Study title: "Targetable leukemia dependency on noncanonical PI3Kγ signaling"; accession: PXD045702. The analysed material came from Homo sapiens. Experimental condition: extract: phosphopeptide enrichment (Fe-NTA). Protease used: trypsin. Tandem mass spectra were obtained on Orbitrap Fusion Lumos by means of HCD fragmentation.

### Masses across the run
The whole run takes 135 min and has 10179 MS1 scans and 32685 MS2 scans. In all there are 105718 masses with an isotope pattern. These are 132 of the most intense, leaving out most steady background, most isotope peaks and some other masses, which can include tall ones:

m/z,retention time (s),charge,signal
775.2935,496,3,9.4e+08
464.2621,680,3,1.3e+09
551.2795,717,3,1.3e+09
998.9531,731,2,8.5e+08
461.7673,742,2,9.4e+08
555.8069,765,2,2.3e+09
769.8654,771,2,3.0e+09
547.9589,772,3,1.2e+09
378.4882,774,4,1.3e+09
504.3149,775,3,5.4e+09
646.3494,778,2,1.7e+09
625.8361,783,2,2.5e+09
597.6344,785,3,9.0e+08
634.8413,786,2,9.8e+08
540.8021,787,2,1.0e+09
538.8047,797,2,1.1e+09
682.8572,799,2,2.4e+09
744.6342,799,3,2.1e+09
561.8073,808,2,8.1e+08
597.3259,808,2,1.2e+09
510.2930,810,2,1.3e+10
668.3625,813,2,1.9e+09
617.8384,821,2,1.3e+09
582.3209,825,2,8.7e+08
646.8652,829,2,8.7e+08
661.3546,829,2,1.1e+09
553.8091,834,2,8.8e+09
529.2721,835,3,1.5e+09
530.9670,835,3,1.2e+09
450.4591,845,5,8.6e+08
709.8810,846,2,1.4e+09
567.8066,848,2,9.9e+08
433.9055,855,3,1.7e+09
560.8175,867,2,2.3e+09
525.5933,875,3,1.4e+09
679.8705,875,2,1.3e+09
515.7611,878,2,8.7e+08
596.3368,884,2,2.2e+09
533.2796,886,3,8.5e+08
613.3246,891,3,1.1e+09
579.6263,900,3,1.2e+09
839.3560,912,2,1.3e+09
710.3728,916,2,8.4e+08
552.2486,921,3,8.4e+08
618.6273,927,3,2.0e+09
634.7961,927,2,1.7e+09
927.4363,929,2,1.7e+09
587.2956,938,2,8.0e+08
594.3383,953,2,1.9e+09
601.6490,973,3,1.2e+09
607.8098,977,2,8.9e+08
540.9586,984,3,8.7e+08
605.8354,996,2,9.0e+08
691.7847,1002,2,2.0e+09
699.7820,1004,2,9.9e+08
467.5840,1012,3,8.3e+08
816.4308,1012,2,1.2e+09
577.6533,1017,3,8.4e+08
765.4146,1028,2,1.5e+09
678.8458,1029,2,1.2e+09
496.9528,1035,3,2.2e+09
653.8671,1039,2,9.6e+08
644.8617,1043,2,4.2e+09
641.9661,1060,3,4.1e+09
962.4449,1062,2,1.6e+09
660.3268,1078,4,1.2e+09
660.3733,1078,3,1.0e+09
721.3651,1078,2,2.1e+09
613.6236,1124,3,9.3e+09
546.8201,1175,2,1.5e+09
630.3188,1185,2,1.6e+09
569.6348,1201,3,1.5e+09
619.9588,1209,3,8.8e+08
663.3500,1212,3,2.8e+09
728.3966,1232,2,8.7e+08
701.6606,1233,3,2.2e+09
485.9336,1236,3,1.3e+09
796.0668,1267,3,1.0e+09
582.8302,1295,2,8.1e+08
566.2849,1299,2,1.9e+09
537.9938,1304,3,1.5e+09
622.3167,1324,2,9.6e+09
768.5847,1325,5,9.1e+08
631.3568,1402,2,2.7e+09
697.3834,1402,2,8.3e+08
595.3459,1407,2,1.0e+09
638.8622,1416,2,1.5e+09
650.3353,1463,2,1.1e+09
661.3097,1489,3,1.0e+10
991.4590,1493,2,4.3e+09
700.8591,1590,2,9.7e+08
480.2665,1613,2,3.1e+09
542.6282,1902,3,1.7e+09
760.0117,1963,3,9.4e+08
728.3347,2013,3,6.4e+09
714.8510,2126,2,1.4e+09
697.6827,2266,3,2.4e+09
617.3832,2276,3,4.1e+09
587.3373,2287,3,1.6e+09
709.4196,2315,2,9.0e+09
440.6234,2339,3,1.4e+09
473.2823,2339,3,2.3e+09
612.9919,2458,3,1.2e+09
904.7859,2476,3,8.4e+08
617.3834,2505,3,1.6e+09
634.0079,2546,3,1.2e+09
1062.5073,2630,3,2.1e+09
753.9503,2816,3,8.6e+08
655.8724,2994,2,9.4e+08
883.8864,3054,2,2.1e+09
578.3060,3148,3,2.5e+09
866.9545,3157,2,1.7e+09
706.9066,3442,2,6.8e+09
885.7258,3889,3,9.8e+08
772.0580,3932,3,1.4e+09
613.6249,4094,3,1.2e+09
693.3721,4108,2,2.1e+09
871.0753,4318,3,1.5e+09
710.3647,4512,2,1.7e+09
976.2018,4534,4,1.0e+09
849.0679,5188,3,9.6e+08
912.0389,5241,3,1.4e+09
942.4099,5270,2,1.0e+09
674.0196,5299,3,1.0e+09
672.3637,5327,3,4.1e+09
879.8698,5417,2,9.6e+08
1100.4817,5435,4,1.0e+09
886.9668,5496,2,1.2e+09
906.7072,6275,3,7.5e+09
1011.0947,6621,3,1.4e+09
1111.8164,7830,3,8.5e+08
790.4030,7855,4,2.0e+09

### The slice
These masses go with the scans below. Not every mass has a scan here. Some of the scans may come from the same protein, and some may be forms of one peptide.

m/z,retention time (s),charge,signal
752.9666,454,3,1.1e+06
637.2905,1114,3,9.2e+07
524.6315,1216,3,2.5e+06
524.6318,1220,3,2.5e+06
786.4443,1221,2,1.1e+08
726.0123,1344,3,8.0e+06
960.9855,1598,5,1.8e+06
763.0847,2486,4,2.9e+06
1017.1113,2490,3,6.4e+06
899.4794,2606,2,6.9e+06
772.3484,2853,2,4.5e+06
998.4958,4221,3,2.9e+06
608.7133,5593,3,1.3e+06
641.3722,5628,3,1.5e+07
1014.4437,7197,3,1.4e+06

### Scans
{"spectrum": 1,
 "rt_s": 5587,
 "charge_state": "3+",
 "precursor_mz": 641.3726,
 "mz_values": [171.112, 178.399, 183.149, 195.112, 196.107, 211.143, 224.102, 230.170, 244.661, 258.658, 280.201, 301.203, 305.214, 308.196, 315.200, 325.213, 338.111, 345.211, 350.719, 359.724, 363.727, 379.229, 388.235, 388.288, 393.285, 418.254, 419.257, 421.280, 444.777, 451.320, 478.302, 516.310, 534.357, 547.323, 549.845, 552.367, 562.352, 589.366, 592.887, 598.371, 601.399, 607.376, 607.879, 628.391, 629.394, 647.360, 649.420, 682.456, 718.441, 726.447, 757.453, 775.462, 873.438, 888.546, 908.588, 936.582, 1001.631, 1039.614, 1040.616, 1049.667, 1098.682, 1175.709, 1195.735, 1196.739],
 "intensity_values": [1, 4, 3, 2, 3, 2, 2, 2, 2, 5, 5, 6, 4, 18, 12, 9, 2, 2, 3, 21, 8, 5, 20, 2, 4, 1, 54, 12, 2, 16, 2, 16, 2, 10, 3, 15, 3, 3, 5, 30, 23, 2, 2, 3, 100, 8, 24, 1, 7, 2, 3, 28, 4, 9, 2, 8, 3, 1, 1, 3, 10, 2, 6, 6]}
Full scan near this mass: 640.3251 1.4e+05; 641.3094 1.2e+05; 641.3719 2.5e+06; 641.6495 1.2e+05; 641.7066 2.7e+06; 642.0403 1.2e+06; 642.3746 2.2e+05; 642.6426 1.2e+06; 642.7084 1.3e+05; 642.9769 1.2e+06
Peptide: [TMTpro]-NPLPPILGS[Phospho]PTK[TMTpro] (0.99)
Source protein: Serine/threonine-protein kinase ULK1 (ULK1, O75385)
Peak identities:
451.320	y1
552.367	y2
649.420	y3
325.213	y3++
873.438	y5
647.360	y9++
419.257	b1
516.310	b2
629.394	b3
726.447	b4
936.582	b6
1049.667	b7
534.357	y2-H2O
718.441	y4-H3PO4
359.724	y4-H3PO4++
775.462	y5-H3PO4
388.235	y5-H3PO4++
888.546	y6-H3PO4
444.777	y6-H3PO4++
1001.631	y7-H3PO4
1098.682	y8-H3PO4
549.845	y8-H3PO4++
1195.735	y9-H3PO4
598.371	y9-H3PO4++
1175.709	b9-H3PO4
601.399	a3
908.588	a6
171.112	internal LG
183.149	internal PL-CO
195.112	internal PP
211.143	internal PL
308.196	internal PLP
338.111	internal LGS[Phospho]
421.280	internal LPPI
478.302	internal PPILG
305.214	cleaved tag
1196.739	y9-H3PO4 M+1

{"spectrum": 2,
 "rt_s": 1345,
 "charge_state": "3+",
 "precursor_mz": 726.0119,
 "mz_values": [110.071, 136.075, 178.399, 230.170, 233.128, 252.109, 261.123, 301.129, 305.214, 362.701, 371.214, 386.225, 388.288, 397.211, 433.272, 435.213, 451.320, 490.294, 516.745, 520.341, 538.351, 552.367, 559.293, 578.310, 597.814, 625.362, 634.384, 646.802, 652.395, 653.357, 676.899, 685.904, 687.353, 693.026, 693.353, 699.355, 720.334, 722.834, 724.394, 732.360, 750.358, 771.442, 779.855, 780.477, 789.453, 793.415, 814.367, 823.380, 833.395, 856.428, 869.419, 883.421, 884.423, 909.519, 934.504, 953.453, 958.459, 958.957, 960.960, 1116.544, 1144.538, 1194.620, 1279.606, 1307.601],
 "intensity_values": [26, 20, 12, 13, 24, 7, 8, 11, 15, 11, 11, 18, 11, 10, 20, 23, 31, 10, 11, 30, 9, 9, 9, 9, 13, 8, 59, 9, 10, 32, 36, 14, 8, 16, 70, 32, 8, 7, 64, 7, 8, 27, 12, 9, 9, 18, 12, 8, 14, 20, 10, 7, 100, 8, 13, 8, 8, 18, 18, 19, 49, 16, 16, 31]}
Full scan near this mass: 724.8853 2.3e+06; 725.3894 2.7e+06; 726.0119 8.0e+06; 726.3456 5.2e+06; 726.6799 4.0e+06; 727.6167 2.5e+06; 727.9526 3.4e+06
Peptide: [TMTpro]-QGYAC[Carbamidomethyl]PYYHNS[Phospho]K[TMTpro] (0.99)
Source protein: RING finger protein unkempt homolog (UNK, Q9C0B0)
Peak identities:
451.320	y1
732.360	y3
869.419	y4
435.213	y4++
516.745	y5++
646.802	y7++
433.272	b1
490.294	b2
653.357	b3
724.394	b4
884.423	b5
1144.538	b7
1307.601	b8
722.834	b9++
779.855	b10++
520.341	y2-H3PO4
634.384	y3-H3PO4
771.442	y4-H3PO4
386.225	y4-H3PO4++
934.504	y5-H3PO4
1194.620	y7-H3PO4
597.814	y7-H3PO4++
814.367	b11-H3PO4++
625.362	a3
856.428	a5
1116.544	a7
1279.606	a8
693.353	parent-H3PO4+++
720.334	parent-NH3+++
233.128	internal PY-CO
252.109	internal HN
261.123	internal PY
301.129	internal YH
110.071	imm H
136.075	imm Y
305.214	cleaved tag

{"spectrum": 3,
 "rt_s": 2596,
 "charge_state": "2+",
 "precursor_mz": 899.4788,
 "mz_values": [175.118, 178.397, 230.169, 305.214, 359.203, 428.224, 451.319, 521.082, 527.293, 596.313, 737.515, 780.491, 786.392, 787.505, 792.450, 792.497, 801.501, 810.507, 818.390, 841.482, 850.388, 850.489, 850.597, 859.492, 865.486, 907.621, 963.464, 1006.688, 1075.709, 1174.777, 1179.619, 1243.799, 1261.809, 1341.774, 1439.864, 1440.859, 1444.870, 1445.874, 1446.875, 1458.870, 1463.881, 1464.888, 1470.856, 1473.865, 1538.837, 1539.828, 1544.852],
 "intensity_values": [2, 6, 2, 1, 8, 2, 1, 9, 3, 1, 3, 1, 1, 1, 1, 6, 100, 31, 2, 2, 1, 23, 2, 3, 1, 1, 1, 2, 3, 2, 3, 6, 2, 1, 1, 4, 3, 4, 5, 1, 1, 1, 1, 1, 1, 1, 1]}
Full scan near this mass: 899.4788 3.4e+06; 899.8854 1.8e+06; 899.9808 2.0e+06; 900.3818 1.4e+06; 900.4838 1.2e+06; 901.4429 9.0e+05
Peptide: [TMTpro]-K[TMTpro]LGVS[Phospho]VS[Phospho]PSR (0.98)
Source protein: Zinc finger CCCH domain-containing protein 18 (ZC3H18, Q86VM9)
Peak identities:
175.118	y1
359.203	y3
737.515	b1
850.597	b2
907.621	b3
1006.688	b4
428.224	y4-H3PO4
527.293	y5-H3PO4
850.388	y8-H3PO4
963.464	y9-H3PO4
1075.709	b5-H3PO4
1174.777	b6-H3PO4
1341.774	b7-H3PO4
850.489	parent-H3PO4++
305.214	cleaved tag

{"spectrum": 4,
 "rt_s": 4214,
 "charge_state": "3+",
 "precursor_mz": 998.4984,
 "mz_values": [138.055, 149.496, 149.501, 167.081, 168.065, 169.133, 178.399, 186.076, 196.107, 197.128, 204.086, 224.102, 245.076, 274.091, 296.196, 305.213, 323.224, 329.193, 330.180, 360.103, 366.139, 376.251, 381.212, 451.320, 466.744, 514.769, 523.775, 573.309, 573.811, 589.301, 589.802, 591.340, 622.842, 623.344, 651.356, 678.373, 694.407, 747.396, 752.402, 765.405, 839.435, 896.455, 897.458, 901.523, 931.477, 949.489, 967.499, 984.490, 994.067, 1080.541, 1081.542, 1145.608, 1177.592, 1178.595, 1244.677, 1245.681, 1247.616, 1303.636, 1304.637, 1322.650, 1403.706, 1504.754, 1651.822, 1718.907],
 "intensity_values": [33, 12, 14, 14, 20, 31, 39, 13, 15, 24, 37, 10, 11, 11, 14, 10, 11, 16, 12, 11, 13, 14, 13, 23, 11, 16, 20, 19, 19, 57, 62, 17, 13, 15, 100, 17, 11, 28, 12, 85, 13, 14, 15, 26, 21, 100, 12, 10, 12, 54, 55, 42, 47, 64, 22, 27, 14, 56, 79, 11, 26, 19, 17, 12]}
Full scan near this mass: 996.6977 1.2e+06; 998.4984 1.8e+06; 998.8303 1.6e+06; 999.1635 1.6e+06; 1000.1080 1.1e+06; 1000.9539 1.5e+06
Peptide: [TMTpro]-AGGTSSPSPVVFTVGS[Phospho]PPSGSTPPQGPR via the M+1 peak (0.98)
Source protein: Serine/threonine-protein kinase ULK1 (ULK1, O75385)
Peak identities:
329.193	y3
651.356	y6
752.402	y7
839.435	y8
896.455	y9
1080.541	y11
1177.592	y12
589.301	y12++
376.251	b1
591.340	b4
678.373	b5
765.405	b6
949.489	b8
1145.608	b10
1244.677	b11
1303.636	y14-H3PO4
747.396	b6-H2O
931.477	b8-H2O
169.133	internal PV-CO
197.128	internal PV
296.196	internal PVV
381.212	internal PSPV
305.213	cleaved tag
589.802	y12++ M+1
897.458	y9 M+1
1081.542	y11 M+1
1178.595	y12 M+1
1245.681	b11 M+1
1304.637	y14-H3PO4 M+1

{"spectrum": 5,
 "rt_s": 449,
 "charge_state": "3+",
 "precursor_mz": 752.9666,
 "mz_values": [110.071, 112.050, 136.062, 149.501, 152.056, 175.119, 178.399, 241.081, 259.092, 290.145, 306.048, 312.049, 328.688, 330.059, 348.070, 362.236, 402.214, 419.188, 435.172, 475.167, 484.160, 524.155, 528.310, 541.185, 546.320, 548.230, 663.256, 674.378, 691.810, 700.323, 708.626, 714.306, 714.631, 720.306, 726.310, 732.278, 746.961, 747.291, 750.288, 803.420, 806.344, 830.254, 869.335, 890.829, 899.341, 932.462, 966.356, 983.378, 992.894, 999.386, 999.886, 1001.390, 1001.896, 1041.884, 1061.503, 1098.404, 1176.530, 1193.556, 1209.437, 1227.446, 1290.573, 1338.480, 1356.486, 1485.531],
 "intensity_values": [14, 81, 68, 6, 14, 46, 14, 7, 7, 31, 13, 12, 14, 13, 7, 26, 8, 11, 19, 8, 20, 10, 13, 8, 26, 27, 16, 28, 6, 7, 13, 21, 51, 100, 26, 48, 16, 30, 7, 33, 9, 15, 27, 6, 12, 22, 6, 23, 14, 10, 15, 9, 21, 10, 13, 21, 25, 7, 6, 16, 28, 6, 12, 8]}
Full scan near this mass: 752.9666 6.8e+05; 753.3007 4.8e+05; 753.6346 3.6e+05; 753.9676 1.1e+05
Peptide: [TMTpro]-GPSQEEEDNHS[Phospho]DEEDR (0.99)
Source protein: Zinc finger CCCH domain-containing protein 18 (ZC3H18, Q86VM9)
Peak identities:
175.119	y1
290.145	y2
419.188	y3
548.230	y4
663.256	y5
830.254	y6
484.160	y7++
541.185	y8++
362.236	b1
546.320	b3
674.378	b4
803.420	b5
932.462	b6
1061.503	b7
1176.530	b8
1290.573	b9
1041.884	b15++
732.278	y6-H3PO4
869.335	y7-H3PO4
435.172	y7-H3PO4++
983.378	y8-H3PO4
1098.404	y9-H3PO4
1227.446	y10-H3PO4
1356.486	y11-H3PO4
1485.531	y12-H3PO4
899.341	y15-H3PO4++
528.310	b3-H2O
806.344	b12-H3PO4++
992.894	b15-H3PO4++
720.306	parent-H3PO4+++
746.961	parent-H2O+++
747.291	parent-NH3+++
241.081	internal EE-H2O
259.092	internal EE
110.071	imm H

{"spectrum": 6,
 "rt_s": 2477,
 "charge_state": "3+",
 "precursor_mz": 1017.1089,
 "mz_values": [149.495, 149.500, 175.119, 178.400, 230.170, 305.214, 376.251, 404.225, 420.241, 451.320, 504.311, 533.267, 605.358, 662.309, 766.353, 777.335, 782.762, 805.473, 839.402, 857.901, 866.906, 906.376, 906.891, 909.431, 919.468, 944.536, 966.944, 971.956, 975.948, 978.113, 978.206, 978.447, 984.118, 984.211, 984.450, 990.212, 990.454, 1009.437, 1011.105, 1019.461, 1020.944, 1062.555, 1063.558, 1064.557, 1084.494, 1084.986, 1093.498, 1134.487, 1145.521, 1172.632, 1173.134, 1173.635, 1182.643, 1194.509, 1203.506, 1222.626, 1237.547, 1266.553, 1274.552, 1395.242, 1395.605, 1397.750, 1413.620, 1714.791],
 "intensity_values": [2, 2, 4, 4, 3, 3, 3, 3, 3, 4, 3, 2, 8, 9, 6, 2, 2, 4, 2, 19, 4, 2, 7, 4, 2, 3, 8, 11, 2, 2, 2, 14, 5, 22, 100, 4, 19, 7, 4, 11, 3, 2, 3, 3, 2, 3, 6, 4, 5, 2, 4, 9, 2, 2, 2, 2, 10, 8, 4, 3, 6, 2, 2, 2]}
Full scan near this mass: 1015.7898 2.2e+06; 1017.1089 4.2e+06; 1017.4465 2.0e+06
Peptide: [TMTpro]-DSGSDQDLDGAGVRAS[Phospho]DLEDEESAAR (0.99)
Source protein: Zinc finger CCCH domain-containing protein 18 (ZC3H18, Q86VM9)
Peak identities:
175.119	y1
404.225	y4
533.267	y5
662.309	y6
777.335	y7
906.376	y8
1019.461	y9
1134.487	y10
906.891	y17++
1020.944	y19++
420.241	b1
766.353	b5
1009.437	b7
1237.547	b9
839.402	b14++
1194.509	b20++
1203.506	y11-H3PO4
1274.552	y12-H3PO4
1714.791	y17-H3PO4
857.901	y17-H3PO4++
971.956	y19-H3PO4++
1093.498	y21-H3PO4++
1266.553	y25-H3PO4++
909.431	b16-H3PO4++
966.944	b17-H3PO4++
1145.521	b20-H3PO4++
984.450	parent-H3PO4+++
1011.105	parent-H2O+++
305.214	cleaved tag

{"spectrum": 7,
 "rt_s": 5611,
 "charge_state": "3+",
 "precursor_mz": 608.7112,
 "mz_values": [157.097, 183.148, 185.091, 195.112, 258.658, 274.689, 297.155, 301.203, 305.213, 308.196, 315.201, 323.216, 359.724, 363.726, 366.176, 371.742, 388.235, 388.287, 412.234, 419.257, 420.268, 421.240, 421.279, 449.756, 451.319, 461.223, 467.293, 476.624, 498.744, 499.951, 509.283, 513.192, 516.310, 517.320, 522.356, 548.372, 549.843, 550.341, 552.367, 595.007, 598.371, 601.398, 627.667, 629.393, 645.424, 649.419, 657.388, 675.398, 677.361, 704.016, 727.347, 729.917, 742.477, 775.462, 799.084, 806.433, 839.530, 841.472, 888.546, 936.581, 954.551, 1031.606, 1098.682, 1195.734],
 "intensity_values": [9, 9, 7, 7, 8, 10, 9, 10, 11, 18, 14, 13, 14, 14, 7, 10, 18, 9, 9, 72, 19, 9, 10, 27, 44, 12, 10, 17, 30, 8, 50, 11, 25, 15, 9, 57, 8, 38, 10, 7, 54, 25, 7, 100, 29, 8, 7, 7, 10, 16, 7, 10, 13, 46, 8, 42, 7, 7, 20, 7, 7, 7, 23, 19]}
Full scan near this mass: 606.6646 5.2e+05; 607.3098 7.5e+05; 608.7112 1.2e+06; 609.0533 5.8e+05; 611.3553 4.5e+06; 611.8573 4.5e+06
Relative to scan 1, this peptide measures about 97.98 Da lighter. Shared peaks include scan 1's b1, b2, b3, b6, y1, y2 and y3. Moved by the same mass, divided by the ion's charge: that scan's y5 to 775.462, y9++ to 598.371.
Peptide: [TMTpro]-NPLPPILGS[Dehydrated]PTK[TMTpro] (0.90)
Source protein: Serine/threonine-protein kinase ULK1 (ULK1, O75385)
Peak identities:
451.319	y1
552.367	y2
649.419	y3
359.724	y4++
775.462	y5
388.235	y5++
888.546	y6
1098.682	y8
549.843	y8++
1195.734	y9
598.371	y9++
419.257	b1
516.310	b2
629.393	b3
936.581	b6
601.398	a3
195.112	internal PP
308.196	internal PLP
421.279	internal LPPI
305.213	cleaved tag

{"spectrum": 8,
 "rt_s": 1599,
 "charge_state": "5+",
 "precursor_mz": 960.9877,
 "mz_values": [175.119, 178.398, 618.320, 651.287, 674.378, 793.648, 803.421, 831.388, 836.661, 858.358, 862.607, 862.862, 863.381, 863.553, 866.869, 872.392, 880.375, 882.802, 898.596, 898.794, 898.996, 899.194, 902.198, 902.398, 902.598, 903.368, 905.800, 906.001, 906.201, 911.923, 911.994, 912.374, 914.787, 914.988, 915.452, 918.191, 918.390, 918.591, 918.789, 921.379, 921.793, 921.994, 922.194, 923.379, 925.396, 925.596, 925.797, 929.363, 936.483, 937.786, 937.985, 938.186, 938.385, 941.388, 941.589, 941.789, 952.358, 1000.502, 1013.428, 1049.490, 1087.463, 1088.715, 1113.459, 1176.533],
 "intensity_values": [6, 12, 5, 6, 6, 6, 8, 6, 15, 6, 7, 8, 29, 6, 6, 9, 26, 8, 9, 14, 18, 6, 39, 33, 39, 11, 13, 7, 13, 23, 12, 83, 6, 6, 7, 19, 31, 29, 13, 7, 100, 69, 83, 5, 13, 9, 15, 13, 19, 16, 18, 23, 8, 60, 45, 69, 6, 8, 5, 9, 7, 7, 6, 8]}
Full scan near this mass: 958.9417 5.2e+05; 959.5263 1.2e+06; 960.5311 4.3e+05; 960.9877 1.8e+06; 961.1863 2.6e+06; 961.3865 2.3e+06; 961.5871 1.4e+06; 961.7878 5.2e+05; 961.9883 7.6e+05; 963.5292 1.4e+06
Peptide: [TMTpro]-GPSQEEEDNHS[Phospho]DEEDRAS[Phospho]EPK[TMTpro]S[Phospho]QDQDS[Phospho]EVNELSR (0.45)
Source protein: Zinc finger CCCH domain-containing protein 18 (ZC3H18, Q86VM9), if the peptide is right
Peak identities:
175.119	y1
618.320	y5
1013.428	y8
674.378	b4
803.421	b5
1176.533	b8
1049.490	y15-H3PO4++
941.388	parent-H3PO4^5
941.589	parent-H3PO4^5 M+1
941.789	parent-H3PO4^5 M+2

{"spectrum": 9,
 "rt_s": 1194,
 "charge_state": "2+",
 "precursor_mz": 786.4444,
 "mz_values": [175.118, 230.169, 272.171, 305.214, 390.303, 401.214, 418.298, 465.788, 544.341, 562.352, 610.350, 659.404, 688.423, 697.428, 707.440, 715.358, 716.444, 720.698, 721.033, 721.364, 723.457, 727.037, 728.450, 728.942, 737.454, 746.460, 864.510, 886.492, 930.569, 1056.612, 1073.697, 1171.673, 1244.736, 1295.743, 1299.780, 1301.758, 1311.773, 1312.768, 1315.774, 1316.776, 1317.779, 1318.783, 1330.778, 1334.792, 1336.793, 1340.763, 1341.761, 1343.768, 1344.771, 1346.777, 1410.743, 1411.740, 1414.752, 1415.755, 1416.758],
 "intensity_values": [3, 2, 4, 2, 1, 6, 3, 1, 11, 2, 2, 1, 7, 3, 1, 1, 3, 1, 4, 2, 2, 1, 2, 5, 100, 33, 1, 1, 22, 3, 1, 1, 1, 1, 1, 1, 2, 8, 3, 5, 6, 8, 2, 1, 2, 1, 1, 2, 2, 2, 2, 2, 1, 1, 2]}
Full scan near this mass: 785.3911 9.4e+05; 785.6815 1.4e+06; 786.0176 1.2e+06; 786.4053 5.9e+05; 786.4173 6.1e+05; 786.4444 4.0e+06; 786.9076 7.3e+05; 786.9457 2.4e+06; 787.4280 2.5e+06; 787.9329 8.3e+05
Peptide: [TMTpro]-LGS[Phospho]PK[TMTpro]PER (0.95)
Source protein: Zinc finger CCCH domain-containing protein 18 (ZC3H18, Q86VM9)
Peak identities:
175.118	y1
401.214	y3
930.569	y5
465.788	y5++
418.298	b1
1171.673	b5
1056.612	y7-H3PO4
544.341	b3-H3PO4
721.364	b4-H2O
1073.697	b5-H3PO4
1299.780	b7-H3PO4
390.303	a1
737.454	parent-H3PO4++
659.404	internal K[TMTpro]PE
305.214	cleaved tag

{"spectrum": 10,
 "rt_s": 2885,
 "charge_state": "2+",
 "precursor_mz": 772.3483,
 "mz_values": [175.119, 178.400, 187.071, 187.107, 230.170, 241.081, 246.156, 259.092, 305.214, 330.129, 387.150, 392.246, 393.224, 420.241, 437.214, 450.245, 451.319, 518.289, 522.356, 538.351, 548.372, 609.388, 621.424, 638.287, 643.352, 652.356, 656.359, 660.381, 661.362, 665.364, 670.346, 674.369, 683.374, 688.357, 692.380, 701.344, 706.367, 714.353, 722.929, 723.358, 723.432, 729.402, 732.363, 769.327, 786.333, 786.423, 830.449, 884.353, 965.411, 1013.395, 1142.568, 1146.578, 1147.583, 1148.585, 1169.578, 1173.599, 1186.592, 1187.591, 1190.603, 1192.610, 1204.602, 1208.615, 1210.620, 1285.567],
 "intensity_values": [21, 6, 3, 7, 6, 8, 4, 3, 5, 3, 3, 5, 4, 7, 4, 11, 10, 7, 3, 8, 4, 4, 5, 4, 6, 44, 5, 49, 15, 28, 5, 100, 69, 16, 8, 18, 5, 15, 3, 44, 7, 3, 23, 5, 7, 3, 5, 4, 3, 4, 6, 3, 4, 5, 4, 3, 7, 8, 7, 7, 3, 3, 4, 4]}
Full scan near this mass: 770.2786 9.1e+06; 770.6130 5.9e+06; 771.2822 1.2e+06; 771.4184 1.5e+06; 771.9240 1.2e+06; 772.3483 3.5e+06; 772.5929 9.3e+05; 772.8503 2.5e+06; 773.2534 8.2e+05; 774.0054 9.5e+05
Peptide: [TMTpro]-SGS[Phospho]TS[Phospho]PLGFAR (0.90)
Source protein: Serine/threonine-protein kinase ULK1 (ULK1, O75385)
Peak identities:
175.119	y1
246.156	y2
393.224	y3
450.245	y4
660.381	y6
392.246	b1
643.352	y6-NH3
729.402	y7-H3PO4
830.449	y8-H3PO4
518.289	b3-H3PO4
786.333	b5-H3PO4
723.358	parent-H3PO4++
305.214	cleaved tag

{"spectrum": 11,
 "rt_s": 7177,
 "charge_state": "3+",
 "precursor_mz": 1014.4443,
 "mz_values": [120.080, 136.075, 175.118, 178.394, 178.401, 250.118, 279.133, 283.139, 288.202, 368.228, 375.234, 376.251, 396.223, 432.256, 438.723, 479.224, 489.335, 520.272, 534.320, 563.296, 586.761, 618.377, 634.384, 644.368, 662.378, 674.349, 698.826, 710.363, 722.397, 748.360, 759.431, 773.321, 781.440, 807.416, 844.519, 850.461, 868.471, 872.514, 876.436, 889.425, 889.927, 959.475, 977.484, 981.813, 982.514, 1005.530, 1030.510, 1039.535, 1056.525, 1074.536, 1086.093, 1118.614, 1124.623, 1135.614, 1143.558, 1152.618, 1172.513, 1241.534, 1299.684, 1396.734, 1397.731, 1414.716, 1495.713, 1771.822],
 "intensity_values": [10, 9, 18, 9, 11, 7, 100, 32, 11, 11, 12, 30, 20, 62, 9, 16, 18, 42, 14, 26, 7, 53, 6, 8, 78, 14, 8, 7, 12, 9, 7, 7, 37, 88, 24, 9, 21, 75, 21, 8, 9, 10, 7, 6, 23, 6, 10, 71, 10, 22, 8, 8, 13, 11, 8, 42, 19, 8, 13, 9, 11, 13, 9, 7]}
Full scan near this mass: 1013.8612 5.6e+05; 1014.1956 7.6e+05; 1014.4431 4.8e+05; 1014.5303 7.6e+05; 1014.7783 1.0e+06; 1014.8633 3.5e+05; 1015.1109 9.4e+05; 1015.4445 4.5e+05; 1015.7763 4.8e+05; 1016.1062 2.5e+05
Peptide: [TMTpro]-ALEYSNGIFDC[Carbamidomethyl]QS[Phospho]PTS[Phospho]PFMGSLR (0.99)
Source protein: Liprin-beta-1 (PPFIBP1, Q86W92)
Peak identities:
175.118	y1
288.202	y2
375.234	y3
432.256	y4
563.296	y5
710.363	y6
807.416	y7
1172.513	y10
586.761	y10++
376.251	b1
489.335	b2
618.377	b3
781.440	b4
868.471	b5
982.514	b6
1039.535	b7
1152.618	b8
1299.684	b9
1414.716	b10
876.436	y8-H3PO4
438.723	y8-H3PO4++
977.484	y9-H3PO4
1074.536	y10-H3PO4
1241.534	y11-H3PO4
850.461	b5-H2O
1771.822	b13-H3PO4
1124.623	a8
120.080	imm F
136.075	imm Y

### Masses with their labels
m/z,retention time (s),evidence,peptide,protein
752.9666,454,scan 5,[TMTpro]-GPSQEEEDNHS[Phospho]DEEDR,ZC3H18
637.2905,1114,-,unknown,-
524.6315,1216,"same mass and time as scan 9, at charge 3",[TMTpro]-LGS[Phospho]PK[TMTpro]PER,ZC3H18
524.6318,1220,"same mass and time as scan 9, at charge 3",[TMTpro]-LGS[Phospho]PK[TMTpro]PER,ZC3H18
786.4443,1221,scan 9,[TMTpro]-LGS[Phospho]PK[TMTpro]PER,ZC3H18
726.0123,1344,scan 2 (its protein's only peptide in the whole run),[TMTpro]-QGYAC[Carbamidomethyl]PYYHNS[Phospho]K[TMTpro],UNK (rests on one peptide)
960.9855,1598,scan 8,[TMTpro]-GPSQEEEDNHS[Phospho]DEEDRAS[Phospho]EPK[TMTpro]S[Phospho]QDQDS[Phospho]EVNELSR (only a guess),"ZC3H18, if the peptide is right"
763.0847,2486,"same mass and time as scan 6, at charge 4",[TMTpro]-DSGSDQDLDGAGVRAS[Phospho]DLEDEESAAR,ZC3H18
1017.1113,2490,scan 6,[TMTpro]-DSGSDQDLDGAGVRAS[Phospho]DLEDEESAAR,ZC3H18
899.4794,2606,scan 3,[TMTpro]-K[TMTpro]LGVS[Phospho]VS[Phospho]PSR,ZC3H18
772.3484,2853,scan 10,[TMTpro]-SGS[Phospho]TS[Phospho]PLGFAR,ULK1
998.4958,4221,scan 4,[TMTpro]-AGGTSSPSPVVFTVGS[Phospho]PPSGSTPPQGPR via the M+1 peak,ULK1
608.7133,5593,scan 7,[TMTpro]-NPLPPILGS[Dehydrated]PTK[TMTpro],ULK1
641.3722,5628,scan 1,[TMTpro]-NPLPPILGS[Phospho]PTK[TMTpro],ULK1
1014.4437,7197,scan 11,[TMTpro]-ALEYSNGIFDC[Carbamidomethyl]QS[Phospho]PTS[Phospho]PFMGSLR,PPFIBP1

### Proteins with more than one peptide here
- Scans 1, 4, 7 and 10: 3 peptides of Serine/threonine-protein kinase ULK1 (ULK1, O75385). These scans cover residues 465-475, 615-626 and 743-770 of its 1050 residues.
- Scans 3, 5, 6 and 9: 4 peptides of Zinc finger CCCH domain-containing protein 18 (ZC3H18, Q86VM9). These scans cover residues 31-72, 528-537 and 866-873 of its 953 residues. Scan 8 may belong here too.